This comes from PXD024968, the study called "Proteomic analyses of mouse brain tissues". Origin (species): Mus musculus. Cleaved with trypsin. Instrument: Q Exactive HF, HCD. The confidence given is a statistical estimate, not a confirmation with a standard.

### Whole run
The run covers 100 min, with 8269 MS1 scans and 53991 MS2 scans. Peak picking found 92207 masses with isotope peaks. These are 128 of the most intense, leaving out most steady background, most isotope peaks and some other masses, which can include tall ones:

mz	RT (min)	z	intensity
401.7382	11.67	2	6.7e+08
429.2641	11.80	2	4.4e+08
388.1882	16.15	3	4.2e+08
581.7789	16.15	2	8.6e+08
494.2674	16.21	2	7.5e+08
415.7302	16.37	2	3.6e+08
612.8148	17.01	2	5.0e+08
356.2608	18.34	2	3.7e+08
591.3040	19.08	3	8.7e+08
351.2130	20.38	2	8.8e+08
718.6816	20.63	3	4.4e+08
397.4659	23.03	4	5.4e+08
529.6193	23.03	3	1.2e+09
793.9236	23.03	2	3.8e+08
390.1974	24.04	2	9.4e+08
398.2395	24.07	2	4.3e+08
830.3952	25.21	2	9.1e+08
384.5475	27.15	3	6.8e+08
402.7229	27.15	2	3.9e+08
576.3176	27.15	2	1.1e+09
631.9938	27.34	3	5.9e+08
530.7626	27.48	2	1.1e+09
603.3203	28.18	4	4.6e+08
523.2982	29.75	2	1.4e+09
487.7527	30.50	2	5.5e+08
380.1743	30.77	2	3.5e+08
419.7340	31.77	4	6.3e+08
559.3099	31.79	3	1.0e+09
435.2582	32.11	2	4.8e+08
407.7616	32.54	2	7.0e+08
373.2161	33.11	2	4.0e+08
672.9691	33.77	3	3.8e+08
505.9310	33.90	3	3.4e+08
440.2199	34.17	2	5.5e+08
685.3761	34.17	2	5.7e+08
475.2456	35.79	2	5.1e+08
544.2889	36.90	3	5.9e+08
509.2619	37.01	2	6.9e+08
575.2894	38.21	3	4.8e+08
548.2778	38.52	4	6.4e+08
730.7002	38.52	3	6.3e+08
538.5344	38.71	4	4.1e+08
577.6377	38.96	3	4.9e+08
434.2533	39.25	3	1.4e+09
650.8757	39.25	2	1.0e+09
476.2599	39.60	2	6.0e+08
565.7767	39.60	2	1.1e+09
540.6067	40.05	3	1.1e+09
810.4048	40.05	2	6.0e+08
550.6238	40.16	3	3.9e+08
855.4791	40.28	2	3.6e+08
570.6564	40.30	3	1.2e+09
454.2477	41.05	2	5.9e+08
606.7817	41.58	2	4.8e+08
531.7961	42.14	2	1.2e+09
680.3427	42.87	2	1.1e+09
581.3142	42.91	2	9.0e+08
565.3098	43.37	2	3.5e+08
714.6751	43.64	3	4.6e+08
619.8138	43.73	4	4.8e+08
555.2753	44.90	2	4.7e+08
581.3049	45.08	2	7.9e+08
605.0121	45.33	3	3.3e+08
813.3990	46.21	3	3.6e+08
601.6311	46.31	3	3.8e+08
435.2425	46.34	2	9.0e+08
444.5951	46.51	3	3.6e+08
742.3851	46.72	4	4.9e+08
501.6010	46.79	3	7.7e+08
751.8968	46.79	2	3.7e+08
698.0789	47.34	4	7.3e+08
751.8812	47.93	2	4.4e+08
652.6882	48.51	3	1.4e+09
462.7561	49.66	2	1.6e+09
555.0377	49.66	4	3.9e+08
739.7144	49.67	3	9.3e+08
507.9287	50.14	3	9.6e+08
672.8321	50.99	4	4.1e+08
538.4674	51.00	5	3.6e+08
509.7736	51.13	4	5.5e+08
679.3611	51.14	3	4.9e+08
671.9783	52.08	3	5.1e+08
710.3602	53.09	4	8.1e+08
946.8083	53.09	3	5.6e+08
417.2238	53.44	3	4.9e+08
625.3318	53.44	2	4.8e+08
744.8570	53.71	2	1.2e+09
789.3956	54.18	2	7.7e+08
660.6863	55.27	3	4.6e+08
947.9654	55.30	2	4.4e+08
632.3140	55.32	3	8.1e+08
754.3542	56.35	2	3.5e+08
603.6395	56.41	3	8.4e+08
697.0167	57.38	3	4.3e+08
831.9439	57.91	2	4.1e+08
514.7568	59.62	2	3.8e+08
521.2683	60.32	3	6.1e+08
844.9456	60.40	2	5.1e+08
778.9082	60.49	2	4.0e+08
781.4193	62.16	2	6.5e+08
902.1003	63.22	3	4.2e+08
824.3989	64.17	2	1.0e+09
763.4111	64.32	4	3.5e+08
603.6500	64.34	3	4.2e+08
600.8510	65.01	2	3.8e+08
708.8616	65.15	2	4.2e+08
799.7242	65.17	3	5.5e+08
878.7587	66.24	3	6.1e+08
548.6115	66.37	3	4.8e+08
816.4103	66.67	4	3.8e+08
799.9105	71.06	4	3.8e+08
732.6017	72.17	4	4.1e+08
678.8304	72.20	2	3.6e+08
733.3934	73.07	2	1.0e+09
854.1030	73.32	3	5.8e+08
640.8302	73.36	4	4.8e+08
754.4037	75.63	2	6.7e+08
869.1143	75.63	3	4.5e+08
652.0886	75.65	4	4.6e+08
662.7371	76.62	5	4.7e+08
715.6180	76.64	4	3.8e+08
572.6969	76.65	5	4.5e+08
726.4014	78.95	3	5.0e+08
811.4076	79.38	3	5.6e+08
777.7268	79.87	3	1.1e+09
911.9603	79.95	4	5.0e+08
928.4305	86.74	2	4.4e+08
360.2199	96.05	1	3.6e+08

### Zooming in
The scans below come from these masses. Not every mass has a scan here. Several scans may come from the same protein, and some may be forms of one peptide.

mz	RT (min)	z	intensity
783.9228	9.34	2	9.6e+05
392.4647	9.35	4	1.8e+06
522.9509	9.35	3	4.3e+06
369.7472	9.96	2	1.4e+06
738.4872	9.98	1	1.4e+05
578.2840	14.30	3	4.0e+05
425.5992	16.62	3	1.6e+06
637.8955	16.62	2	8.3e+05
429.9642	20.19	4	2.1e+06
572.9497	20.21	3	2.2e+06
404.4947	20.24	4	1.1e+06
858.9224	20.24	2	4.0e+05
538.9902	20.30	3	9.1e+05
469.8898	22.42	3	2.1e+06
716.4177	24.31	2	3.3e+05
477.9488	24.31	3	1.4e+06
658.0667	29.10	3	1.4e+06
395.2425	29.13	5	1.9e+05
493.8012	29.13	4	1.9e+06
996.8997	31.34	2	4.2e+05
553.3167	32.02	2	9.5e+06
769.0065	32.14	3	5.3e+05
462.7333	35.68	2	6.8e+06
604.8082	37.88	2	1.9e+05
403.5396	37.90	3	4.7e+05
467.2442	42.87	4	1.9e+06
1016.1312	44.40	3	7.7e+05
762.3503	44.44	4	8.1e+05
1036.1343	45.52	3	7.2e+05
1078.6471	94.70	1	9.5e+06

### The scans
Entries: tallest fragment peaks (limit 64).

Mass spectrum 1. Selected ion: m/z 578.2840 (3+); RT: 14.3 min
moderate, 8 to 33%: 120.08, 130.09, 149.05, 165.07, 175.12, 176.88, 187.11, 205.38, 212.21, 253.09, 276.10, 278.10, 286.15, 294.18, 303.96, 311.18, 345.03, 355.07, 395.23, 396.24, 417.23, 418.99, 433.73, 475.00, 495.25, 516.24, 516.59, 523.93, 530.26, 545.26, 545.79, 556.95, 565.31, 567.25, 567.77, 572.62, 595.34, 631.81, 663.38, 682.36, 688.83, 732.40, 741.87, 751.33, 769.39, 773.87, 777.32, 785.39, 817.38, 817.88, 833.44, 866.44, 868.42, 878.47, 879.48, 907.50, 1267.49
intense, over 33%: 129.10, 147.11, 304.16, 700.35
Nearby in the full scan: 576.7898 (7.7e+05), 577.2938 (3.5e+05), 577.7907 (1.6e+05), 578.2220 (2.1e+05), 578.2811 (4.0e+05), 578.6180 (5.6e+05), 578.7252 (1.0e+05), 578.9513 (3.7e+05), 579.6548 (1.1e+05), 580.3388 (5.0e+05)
Top candidate: VSM[Oxidation]HDEGKTHSITFK
ID confidence: 99%
From: Titin (Ttn, A2ASS6)
What each peak is: 120.08 [imm F]; 129.10 [y1-H2O]; 130.09 [y1-NH3]; 147.11 [y1]; 187.11 [b2]; 294.18 [y2]; 395.23 [y3]; 417.23 [y7^2]; 516.24 [y13^3]; 556.95 [parent-CH4SO^3]; 565.31 [y10-H2O^2]; 572.62 [parent-NH3^3]; 595.34 [y5]; 631.81 [y11^2]; 700.35 [y12^2]; 732.40 [y6]; 773.87 [y13^2]; 785.39 [y14-CH4SO^2]; 817.38 [y14^2]; 817.88 [y14^2 isotope]; 833.44 [y7]

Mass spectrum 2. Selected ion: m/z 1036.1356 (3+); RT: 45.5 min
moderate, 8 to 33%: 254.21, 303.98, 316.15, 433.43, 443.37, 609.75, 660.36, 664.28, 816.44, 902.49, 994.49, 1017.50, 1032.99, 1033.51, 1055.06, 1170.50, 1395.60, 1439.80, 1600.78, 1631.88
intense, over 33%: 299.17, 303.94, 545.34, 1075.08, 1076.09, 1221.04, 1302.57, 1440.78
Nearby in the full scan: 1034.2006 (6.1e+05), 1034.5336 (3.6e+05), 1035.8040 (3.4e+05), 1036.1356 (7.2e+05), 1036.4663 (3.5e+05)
Top candidate: SDIGQYTC[Carbamidomethyl]DC[Carbamidomethyl]GTDQTSGKLDIEDREIK picked at isotope +2
ID confidence: 90%
From: Titin (Ttn, A2ASS6)
What each peak is: 299.17 [internal IGQ]; 316.15 [b3]; 545.34 [y4]; 660.36 [y5]; 664.28 [b6]; 816.44 [y14^2]; 902.49 [y7]; 1032.99 [y18^2]; 1221.04 [y21^2]; 1302.57 [y22^2]; 1631.88 [y14]

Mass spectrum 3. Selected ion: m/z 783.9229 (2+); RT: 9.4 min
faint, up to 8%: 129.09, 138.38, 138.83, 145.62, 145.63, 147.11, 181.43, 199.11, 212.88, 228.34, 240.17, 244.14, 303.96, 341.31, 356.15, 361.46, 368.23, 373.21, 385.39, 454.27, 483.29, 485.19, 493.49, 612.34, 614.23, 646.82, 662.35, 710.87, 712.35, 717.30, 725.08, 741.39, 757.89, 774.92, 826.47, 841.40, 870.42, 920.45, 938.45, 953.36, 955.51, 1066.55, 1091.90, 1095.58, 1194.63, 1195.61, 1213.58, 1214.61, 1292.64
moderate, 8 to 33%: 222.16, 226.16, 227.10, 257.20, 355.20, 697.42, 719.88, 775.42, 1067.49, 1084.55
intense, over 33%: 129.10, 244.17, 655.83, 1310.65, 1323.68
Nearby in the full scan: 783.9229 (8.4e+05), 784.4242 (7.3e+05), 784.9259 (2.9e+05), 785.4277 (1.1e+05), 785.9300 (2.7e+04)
Top candidate: KKPEEEEPKVEPK
ID confidence: 99%
From: Titin (Ttn, A2ASS6)
What each peak is: 129.10 [y1-H2O]; 147.11 [y1]; 199.11 [internal PE-CO]; 226.16 [y2-H2O]; 227.10 [internal PE]; 240.17 [b2-NH3]; 244.17 [y2]; 257.20 [b2]; 355.20 [y3-H2O]; 356.15 [internal PEE]; 373.21 [y3]; 454.27 [y4-H2O]; 483.29 [b4]; 485.19 [internal PEEE]; 612.34 [b5]; 614.23 [internal PEEEE]; 646.82 [y11-H2O^2]; 655.83 [y11^2]; 662.35 [b11^2]; 697.42 [y6]; 710.87 [b12^2]; 719.88 [y12^2]; 741.39 [b6]; 774.92 [parent-H2O^2]; 775.42 [parent-NH3^2]; 826.47 [y7]; 870.42 [b7]; 955.51 [y8]; 1066.55 [y9-H2O]; 1084.55 [y9]; 1095.58 [b9]; 1194.63 [b10]; 1213.58 [y10]; 1292.64 [y11-H2O]; 1310.65 [y11]; 1323.68 [b11]

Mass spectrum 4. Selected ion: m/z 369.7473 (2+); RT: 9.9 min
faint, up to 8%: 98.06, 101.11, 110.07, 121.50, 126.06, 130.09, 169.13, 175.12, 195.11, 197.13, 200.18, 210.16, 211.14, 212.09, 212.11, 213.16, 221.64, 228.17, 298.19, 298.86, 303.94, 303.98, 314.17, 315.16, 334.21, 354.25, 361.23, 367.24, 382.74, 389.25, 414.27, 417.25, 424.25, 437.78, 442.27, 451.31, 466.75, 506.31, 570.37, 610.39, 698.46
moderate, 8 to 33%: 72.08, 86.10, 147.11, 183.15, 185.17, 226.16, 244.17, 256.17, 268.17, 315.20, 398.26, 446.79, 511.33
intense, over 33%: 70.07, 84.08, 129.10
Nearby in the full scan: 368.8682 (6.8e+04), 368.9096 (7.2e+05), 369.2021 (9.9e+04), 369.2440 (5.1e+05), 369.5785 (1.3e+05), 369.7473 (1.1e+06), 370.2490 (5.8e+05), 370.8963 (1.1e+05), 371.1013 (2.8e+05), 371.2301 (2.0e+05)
Top candidate: KVPVAPK
ID confidence: 99%
From: Titin (Ttn, A2ASS6)
What each peak is: 70.07 [imm P]; 72.08 [imm V]; 84.08 [imm K-NH3]; 101.11 [a1]; 129.10 [y1-H2O]; 130.09 [y1-NH3]; 147.11 [y1]; 200.18 [a2]; 210.16 [b2-H2O]; 211.14 [b2-NH3]; 226.16 [y2-H2O]; 228.17 [b2]; 244.17 [y2]; 256.17 [y5^2]; 268.17 [internal PVA]; 315.20 [y3]; 361.23 [parent-NH3^2]; 367.24 [internal VPVA]; 414.27 [y4]; 511.33 [y5]; 610.39 [y6]

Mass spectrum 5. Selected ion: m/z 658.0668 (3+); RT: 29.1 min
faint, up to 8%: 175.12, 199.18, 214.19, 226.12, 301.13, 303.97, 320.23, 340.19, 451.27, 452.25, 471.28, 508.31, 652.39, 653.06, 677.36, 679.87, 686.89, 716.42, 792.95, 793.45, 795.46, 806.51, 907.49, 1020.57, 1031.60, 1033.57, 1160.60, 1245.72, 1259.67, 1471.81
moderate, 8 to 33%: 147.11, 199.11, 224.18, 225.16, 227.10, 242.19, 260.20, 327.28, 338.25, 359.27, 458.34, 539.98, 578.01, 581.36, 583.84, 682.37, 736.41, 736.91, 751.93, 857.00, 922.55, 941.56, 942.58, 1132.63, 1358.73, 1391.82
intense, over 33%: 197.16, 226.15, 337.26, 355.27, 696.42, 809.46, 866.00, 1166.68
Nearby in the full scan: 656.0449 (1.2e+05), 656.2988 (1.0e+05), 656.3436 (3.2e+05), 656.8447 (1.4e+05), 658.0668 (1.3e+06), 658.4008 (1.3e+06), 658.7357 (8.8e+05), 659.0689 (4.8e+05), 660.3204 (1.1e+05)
Top candidate: KLLPEPKPQPKEEVVLK
ID confidence: 99%
From: Titin (Ttn, A2ASS6)
What each peak is: 147.11 [y1]; 199.11 [internal PE-CO]; 214.19 [a2]; 224.18 [b2-H2O]; 225.16 [b2-NH3]; 226.12 [internal PQ]; 226.15 [internal PK]; 227.10 [internal PE]; 242.19 [b2]; 260.20 [y2]; 327.28 [a3]; 337.26 [b3-H2O]; 338.25 [b3-NH3]; 340.19 [internal LPE]; 355.27 [b3]; 359.27 [y3]; 451.27 [internal PKPQ]; 458.34 [y4]; 471.28 [y8^2]; 539.98 [y14^3]; 581.36 [b5]; 583.84 [y10^2]; 652.39 [parent-NH3^3]; 677.36 [internal PEPKPQ]; 682.37 [internal PKEEVV]; 696.42 [y12^2]; 716.42 [y6]; 751.93 [y13-H2O^2]; 806.51 [b7]; 809.46 [y14^2]; 857.00 [b15^2]; 866.00 [y15^2]; 922.55 [y16^2]; 941.56 [y8]; 1166.68 [y10]; 1391.82 [y12]

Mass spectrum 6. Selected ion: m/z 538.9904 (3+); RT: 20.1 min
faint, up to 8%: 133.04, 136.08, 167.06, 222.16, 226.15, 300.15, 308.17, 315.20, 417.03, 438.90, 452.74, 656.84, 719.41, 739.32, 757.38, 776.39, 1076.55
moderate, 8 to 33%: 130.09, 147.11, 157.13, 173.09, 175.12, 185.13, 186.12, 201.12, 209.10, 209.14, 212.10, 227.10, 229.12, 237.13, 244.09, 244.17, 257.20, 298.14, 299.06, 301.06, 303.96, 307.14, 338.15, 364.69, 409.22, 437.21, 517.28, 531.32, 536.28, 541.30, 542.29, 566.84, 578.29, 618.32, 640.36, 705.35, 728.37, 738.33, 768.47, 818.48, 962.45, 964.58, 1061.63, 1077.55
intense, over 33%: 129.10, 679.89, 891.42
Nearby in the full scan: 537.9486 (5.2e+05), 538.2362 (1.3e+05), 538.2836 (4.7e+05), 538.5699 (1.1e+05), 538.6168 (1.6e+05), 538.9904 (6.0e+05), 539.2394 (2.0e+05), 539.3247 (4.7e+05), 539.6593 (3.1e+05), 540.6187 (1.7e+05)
Top candidate: KKPEAPPVKVPEAPK
ID confidence: 99%
From: Titin (Ttn, A2ASS6)
What each peak is: 129.10 [b2^2]; 130.09 [y1-NH3]; 147.11 [y1]; 226.15 [y2-H2O]; 244.17 [y2]; 257.20 [b2]; 298.14 [internal PEA]; 315.20 [y3]; 531.32 [y10^2]; 541.30 [y5]; 566.84 [y11^2]; 640.36 [y6]; 679.89 [y13^2]; 768.47 [y7]; 964.58 [y9]; 1061.63 [y10]
Probable second peptide in the scan: VEAHVYGKPNPIC[Carbamidomethyl]K/3 at m/z 537.95, with 229.12 [b2]; 300.15 [b3]; 307.14 [y2]; 517.28 [y4]; 536.28 [b5]; 728.37 [y6]; 1076.55 [y9]

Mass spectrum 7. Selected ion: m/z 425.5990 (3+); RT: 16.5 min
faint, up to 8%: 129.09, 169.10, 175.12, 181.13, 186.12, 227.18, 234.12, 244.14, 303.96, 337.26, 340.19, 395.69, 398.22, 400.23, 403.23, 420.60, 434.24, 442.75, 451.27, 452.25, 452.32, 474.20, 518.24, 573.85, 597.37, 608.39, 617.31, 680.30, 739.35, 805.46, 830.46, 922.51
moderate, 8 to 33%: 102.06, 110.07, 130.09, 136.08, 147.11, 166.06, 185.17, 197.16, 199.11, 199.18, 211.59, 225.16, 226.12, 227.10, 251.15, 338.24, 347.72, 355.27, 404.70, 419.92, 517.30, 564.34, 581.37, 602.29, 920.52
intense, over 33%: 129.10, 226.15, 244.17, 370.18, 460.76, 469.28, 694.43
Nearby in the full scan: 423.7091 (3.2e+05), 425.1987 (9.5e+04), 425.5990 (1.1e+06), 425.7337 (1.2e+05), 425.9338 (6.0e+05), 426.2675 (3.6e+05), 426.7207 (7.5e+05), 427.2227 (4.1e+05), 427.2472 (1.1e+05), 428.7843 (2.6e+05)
Relative to scan 5, the neutral mass is about 697.40 Da lighter. Recurring here: that scan's b3, b5 and y1. Shifted by that mass, divided by the ion's charge: scan 5's y8 to 244.17 (y2 here), y10 to 469.28 (y4 here), y12 to 694.43 (y6 here), y12^2 to 347.72 (y6^2 here), y14^2 to 460.76 (y8^2 here).
Top candidate: KLLPEPKPQPK
ID confidence: 99%
From: Titin (Ttn, A2ASS6)
What each peak is: 102.06 [imm E]; 129.10 [y1-H2O]; 130.09 [y1-NH3]; 147.11 [y1]; 199.11 [internal PE-CO]; 199.18 [internal LL-CO]; 225.16 [b2-NH3]; 226.12 [internal PQ]; 226.15 [y2-H2O]; 227.10 [internal PE]; 227.18 [internal LL]; 244.17 [y2]; 337.26 [b3-H2O]; 338.24 [b3-NH3]; 340.19 [internal LPE]; 347.72 [y6^2]; 355.27 [b3]; 403.23 [y7-H2O^2]; 419.92 [parent-NH3^3]; 451.27 [y4-H2O]; 452.25 [y4-NH3]; 452.32 [b4]; 460.76 [y8^2]; 469.28 [y4]; 517.30 [y9^2]; 564.34 [b5-NH3]; 573.85 [y10^2]; 581.37 [b5]; 597.37 [y5]; 694.43 [y6]; 805.46 [y7-H2O]; 920.52 [y8]

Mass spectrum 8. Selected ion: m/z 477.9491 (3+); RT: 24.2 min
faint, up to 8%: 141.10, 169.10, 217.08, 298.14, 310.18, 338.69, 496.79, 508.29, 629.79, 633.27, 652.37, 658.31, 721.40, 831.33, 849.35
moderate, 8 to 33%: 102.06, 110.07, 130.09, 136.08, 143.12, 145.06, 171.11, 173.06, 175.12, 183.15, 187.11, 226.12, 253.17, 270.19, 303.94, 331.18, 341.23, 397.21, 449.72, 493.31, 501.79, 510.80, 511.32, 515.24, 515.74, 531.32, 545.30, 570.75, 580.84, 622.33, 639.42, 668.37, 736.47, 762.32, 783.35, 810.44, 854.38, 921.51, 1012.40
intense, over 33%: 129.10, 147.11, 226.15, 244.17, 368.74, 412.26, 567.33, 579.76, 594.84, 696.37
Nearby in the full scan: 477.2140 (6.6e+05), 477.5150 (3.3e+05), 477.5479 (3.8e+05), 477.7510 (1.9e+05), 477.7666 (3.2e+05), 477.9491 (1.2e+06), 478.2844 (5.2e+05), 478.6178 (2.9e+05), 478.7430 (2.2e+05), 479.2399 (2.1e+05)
Top candidate: IRAPEEPKVPAPK
ID confidence: 99%
From: Titin (Ttn, A2ASS6)
What each peak is: 102.06 [imm E]; 129.10 [y1-H2O]; 130.09 [y1-NH3]; 141.10 [internal AP-CO]; 147.11 [y1]; 169.10 [internal AP]; 226.15 [y2-H2O]; 244.17 [y2]; 253.17 [b2-NH3]; 270.19 [b2]; 298.14 [internal APE]; 341.23 [b3]; 368.74 [y7^2]; 397.21 [b7^2]; 412.26 [y4]; 493.31 [internal PKVPA]; 501.79 [b9-H2O^2]; 510.80 [b9^2]; 511.32 [y5]; 567.33 [b5]; 594.84 [b11^2]; 639.42 [y6]; 668.37 [a6]; 696.37 [b6]; 736.47 [y7]; 921.51 [b8]

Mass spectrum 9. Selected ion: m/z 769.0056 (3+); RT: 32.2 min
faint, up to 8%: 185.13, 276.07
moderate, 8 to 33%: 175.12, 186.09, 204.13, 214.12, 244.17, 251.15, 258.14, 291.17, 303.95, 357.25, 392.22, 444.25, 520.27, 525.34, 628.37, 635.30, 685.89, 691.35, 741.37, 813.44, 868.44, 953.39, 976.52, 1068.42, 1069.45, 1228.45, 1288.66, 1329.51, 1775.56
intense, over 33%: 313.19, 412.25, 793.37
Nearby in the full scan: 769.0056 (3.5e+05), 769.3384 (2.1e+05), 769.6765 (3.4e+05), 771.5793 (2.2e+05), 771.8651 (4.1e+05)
Top candidate: ALKSDIGQYTC[Carbamidomethyl]DC[Carbamidomethyl]GTDQTSGK
ID confidence: 99%
From: Titin (Ttn, A2ASS6)
What each peak is: 185.13 [b2]; 186.09 [internal GQ]; 204.13 [y2]; 258.14 [b5^2]; 276.07 [internal C[Carbamidomethyl]D]; 291.17 [y3]; 392.22 [y4]; 520.27 [y5]; 628.37 [b6]; 635.30 [y6]; 793.37 [y8]; 813.44 [b8]; 953.39 [y9]; 976.52 [b9]; 1068.42 [y10]; 1228.45 [y11]; 1329.51 [y12]

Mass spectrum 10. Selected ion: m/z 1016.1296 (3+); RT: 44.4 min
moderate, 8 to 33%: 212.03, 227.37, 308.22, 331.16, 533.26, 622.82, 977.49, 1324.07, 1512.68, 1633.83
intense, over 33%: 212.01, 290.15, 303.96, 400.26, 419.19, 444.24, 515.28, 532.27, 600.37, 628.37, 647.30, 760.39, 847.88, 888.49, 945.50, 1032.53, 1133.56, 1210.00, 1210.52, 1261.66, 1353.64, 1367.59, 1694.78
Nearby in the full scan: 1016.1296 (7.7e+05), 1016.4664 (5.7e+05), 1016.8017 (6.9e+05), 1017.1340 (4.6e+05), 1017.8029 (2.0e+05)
Compared with scan 9, the neutral mass is about 741.37 Da heavier. Recurring here: scan 9's b6. Shifted by that mass: scan 9's y2 to 945.50 (y8 here), y3 to 1032.53 (y9 here), y4 to 1133.56 (y10 here), y5 to 1261.66 (y11 here), y9 to 1694.78 (y15 here).
Top candidate: ALKSDIGQYTC[Carbamidomethyl]DC[Carbamidomethyl]GTDQTSGKLDIEDR
ID confidence: 99%
From: Titin (Ttn, A2ASS6)
What each peak is: 290.15 [y2]; 331.16 [internal KSD]; 400.26 [b4]; 419.19 [y3]; 444.24 [internal LKSD]; 515.28 [b5]; 532.27 [y4]; 600.37 [a6]; 622.82 [y11-NH3^2]; 628.37 [b6]; 647.30 [y5]; 760.39 [y6]; 847.88 [y15^2]; 888.49 [y7]; 945.50 [y8]; 1032.53 [y9]; 1133.56 [y10]; 1210.00 [y21^2]; 1261.66 [y11]; 1324.07 [y23^2]; 1367.59 [y24^2]; 1694.78 [y15]

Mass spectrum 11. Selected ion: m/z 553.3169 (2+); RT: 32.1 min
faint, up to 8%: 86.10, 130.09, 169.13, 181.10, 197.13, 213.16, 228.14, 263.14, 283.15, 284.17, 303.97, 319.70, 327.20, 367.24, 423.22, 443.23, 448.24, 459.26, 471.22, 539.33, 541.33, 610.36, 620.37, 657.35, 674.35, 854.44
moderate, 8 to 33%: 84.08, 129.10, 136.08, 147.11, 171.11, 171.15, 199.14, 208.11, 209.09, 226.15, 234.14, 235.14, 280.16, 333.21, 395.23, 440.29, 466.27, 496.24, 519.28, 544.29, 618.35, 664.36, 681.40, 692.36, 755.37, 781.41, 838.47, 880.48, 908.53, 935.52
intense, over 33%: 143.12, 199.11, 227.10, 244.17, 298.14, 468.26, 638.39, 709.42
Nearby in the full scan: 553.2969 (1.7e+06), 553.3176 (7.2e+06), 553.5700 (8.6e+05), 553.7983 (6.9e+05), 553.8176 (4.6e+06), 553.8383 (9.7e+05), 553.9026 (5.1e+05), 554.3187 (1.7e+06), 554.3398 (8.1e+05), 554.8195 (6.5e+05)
Top candidate: AVPEAPTPVPK
ID confidence: 99%
From: Titin (Ttn, A2ASS6)
What each peak is: 84.08 [imm K-NH3]; 129.10 [y1-H2O]; 130.09 [y1-NH3]; 143.12 [a2]; 147.11 [y1]; 169.13 [internal VP-CO]; 171.11 [b2]; 181.10 [internal PT-H2O]; 197.13 [internal VP]; 199.11 [internal PT]; 209.09 [internal PE-H2O]; 226.15 [y2-H2O]; 227.10 [internal PE]; 244.17 [y2]; 298.14 [internal PEA]; 319.70 [y6^2]; 395.23 [internal PTPV]; 440.29 [y4]; 459.26 [y9-H2O^2]; 468.26 [y9^2]; 496.24 [internal PEAPT]; 541.33 [y5]; 620.37 [y6-H2O]; 638.39 [y6]; 709.42 [y7]; 838.47 [y8]; 935.52 [y9]
Probable second peptide in the scan: QPVYVADVSK/2 at m/z 553.30, with 234.14 [y2]; 333.21 [y3]; 448.24 [y4]; 519.28 [y5]; 618.35 [y6]; 781.41 [y7]; 880.48 [y8]

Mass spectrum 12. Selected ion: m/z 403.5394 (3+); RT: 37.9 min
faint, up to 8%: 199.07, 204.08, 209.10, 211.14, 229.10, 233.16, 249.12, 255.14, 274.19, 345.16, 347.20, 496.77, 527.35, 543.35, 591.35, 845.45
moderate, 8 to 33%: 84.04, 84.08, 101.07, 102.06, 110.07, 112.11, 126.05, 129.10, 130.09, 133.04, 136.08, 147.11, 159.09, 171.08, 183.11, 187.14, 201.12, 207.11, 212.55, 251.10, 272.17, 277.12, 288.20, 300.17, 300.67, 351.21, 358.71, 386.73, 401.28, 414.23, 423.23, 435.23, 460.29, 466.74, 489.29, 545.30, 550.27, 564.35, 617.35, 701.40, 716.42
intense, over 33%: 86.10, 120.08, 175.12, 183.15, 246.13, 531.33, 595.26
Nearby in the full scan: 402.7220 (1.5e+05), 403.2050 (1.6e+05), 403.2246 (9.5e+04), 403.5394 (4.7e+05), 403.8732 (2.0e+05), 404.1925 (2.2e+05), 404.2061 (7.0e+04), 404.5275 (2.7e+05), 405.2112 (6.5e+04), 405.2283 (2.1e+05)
Top candidate: ESFEVQWKR
ID confidence: 99%
From: Titin (Ttn, A2ASS6)
What each peak is: 84.04 [imm E-H2O]; 84.08 [imm K-NH3]; 101.07 [imm Q]; 102.06 [a1]; 120.08 [imm F]; 159.09 [imm W]; 175.12 [y1]; 199.07 [b2-H2O]; 300.67 [y4-NH3^2]; 358.71 [y5^2]; 414.23 [y6-H2O^2]; 423.23 [y6^2]; 489.29 [y3]; 496.77 [y7^2]; 617.35 [y4]; 716.42 [y5]

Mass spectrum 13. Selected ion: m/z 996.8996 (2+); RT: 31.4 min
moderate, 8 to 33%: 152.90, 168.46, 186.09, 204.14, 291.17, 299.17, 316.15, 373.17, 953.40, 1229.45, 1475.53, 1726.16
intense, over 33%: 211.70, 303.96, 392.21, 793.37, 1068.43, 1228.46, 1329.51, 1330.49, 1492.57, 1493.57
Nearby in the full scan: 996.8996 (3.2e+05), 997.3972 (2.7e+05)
Relative to scan 9, the neutral mass is about 312.21 Da lighter. Recurring here: that scan's y2, y3, y4, y8, y9, y10, y11 and y12.
Top candidate: SDIGQYTC[Carbamidomethyl]DC[Carbamidomethyl]GTDQTSGK
ID confidence: 99%
From: Titin (Ttn, A2ASS6)
What each peak is: 186.09 [internal GQ]; 204.14 [y2]; 291.17 [y3]; 299.17 [internal IGQ]; 316.15 [b3]; 373.17 [b4]; 392.21 [y4]; 793.37 [y8]; 953.40 [y9]; 1068.43 [y10]; 1228.46 [y11]; 1329.51 [y12]; 1475.53 [y13-NH3]; 1492.57 [y13]; 1493.57 [y13 isotope]

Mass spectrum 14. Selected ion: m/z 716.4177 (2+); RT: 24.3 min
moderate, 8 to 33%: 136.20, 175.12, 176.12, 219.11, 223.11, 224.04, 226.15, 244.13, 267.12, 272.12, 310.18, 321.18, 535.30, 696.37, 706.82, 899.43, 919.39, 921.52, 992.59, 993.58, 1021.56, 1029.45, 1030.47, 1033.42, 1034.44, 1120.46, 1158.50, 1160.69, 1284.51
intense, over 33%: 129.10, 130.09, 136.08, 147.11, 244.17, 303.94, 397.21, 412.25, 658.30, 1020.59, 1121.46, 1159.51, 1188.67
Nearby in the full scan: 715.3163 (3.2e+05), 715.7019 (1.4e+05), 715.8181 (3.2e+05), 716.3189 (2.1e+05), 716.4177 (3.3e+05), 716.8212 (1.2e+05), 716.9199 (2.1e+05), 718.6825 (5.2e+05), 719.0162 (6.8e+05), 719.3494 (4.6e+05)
Same neutral mass as scan 8, at another charge and at about the same time. The peaks in common include that scan's b6, b8, y1, y2 and y4.
Top candidate: IRAPEEPKVPAPK
ID confidence: 99%
From: Titin (Ttn, A2ASS6)
What each peak is: 129.10 [y1-H2O]; 130.09 [y1-NH3]; 147.11 [y1]; 226.15 [y2-H2O]; 244.17 [y2]; 412.25 [y4]; 696.37 [b6]; 921.52 [b8]; 992.59 [a9]; 993.58 [a9 isotope]; 1020.59 [b9]; 1188.67 [b11]
Probable second peptide in the scan: DGVEMTREDSYK/2 at m/z 715.32, with 272.12 [b3]; 310.18 [y2]; 397.21 [y3]; 1033.42 [b9]; 1120.46 [b10]; 1158.50 [y9]

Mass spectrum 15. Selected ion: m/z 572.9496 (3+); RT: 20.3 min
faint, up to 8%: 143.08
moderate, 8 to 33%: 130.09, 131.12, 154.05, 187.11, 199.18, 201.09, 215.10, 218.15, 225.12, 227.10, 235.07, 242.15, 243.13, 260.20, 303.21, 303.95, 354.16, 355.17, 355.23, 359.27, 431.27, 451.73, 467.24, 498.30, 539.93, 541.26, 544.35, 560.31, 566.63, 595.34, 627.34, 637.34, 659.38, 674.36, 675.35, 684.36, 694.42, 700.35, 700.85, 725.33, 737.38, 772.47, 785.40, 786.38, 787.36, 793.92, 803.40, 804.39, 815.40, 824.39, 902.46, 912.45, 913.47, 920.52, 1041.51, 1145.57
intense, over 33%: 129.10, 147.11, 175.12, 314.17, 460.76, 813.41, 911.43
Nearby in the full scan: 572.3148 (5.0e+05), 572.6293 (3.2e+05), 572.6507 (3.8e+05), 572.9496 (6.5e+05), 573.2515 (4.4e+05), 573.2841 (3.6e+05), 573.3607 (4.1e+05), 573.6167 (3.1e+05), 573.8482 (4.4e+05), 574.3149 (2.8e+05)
Relative to scan 1, this peptide measures about 16.00 Da lighter. Recurring here: scan 1's b2, y1, y5 and y12^2.
Top candidate: VSMHDEGKTHSITFK
ID confidence: 90%
From: Titin (Ttn, A2ASS6)
What each peak is: 129.10 [y1-H2O]; 130.09 [y1-NH3]; 147.11 [y1]; 187.11 [b2]; 467.24 [y12^3]; 539.93 [y14^3]; 595.34 [y5]; 700.35 [y12^2]; 700.85 [y12^2 isotope]

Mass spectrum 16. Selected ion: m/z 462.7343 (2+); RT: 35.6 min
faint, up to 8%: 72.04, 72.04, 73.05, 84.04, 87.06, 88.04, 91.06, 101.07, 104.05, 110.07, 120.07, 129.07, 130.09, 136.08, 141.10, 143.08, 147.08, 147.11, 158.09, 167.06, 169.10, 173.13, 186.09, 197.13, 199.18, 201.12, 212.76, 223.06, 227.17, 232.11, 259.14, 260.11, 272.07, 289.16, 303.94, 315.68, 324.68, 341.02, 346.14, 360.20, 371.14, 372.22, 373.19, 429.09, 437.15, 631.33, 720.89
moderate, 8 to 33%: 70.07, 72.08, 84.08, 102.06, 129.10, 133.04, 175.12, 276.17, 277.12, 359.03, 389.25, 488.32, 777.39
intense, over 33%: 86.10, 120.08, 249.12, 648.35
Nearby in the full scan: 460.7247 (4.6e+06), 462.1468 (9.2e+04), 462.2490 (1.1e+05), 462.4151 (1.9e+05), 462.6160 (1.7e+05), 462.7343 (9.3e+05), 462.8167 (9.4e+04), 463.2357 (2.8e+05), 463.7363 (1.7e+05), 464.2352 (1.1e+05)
Top candidate: FEC[Carbamidomethyl]VLTR
ID confidence: 99%
From: Titin (Ttn, A2ASS6)
What each peak is: 72.08 [imm V]; 84.04 [imm E-H2O]; 86.10 [imm L/I]; 102.06 [imm E]; 120.08 [imm F]; 133.04 [imm C(cam)]; 158.09 [y1-NH3]; 175.12 [y1]; 232.11 [internal C[Carbamidomethyl]V-CO]; 249.12 [a2]; 259.14 [y2-NH3]; 260.11 [internal C[Carbamidomethyl]V]; 276.17 [y2]; 277.12 [b2]; 315.68 [y5-H2O^2]; 324.68 [y5^2]; 372.22 [y3-NH3]; 373.19 [internal C[Carbamidomethyl]VL]; 389.25 [y3]; 437.15 [b3]; 488.32 [y4]; 631.33 [y5-NH3]; 648.35 [y5]; 777.39 [y6]

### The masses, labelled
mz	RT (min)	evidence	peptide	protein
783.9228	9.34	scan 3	KKPEEEEPKVEPK	Ttn
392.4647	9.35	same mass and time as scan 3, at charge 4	KKPEEEEPKVEPK	Ttn
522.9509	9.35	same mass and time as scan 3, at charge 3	KKPEEEEPKVEPK	Ttn
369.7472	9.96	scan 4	KVPVAPK	Ttn
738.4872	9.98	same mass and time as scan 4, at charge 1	KVPVAPK	Ttn
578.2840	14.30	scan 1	VSM[Oxidation]HDEGKTHSITFK	Ttn
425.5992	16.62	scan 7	KLLPEPKPQPK	Ttn
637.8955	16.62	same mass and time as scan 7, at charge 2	KLLPEPKPQPK	Ttn
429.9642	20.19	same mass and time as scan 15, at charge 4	VSMHDEGKTHSITFK	Ttn
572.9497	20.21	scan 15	VSMHDEGKTHSITFK	Ttn
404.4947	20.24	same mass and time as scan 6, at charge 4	KKPEAPPVKVPEAPK	Ttn
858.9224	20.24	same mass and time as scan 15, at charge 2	VSMHDEGKTHSITFK	Ttn
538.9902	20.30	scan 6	KKPEAPPVKVPEAPK	Ttn
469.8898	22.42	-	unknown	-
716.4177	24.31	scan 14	IRAPEEPKVPAPK	Ttn
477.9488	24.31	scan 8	IRAPEEPKVPAPK	Ttn
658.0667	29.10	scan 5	KLLPEPKPQPKEEVVLK	Ttn
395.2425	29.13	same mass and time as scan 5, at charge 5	KLLPEPKPQPKEEVVLK	Ttn
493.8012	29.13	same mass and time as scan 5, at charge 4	KLLPEPKPQPKEEVVLK	Ttn
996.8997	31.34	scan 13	SDIGQYTC[Carbamidomethyl]DC[Carbamidomethyl]GTDQTSGK	Ttn
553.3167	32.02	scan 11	AVPEAPTPVPK	Ttn
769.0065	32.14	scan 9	ALKSDIGQYTC[Carbamidomethyl]DC[Carbamidomethyl]GTDQTSGK	Ttn
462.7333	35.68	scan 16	FEC[Carbamidomethyl]VLTR	Ttn
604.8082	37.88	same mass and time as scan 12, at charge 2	ESFEVQWKR	Ttn
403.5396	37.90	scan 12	ESFEVQWKR	Ttn
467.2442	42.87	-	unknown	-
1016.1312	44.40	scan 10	ALKSDIGQYTC[Carbamidomethyl]DC[Carbamidomethyl]GTDQTSGKLDIEDR	Ttn
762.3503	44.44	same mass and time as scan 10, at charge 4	ALKSDIGQYTC[Carbamidomethyl]DC[Carbamidomethyl]GTDQTSGKLDIEDR	Ttn
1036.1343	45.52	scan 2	SDIGQYTC[Carbamidomethyl]DC[Carbamidomethyl]GTDQTSGKLDIEDREIK picked at isotope +2	Ttn
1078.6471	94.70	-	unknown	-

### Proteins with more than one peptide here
- Scans 1, 2, 3, 4, 5, 6, 7, 8, 9, 10, 11, 12, 13, 14, 15 and 16: 14 peptides of Titin (Ttn, A2ASS6). These scans cover residues 11211-11221, 11417-11429, 11799-11820, 12725-12741, 12746-12758, 13294-13300, 13763-13777, 13868-13897 and 14367-14375 of its 35213 residues.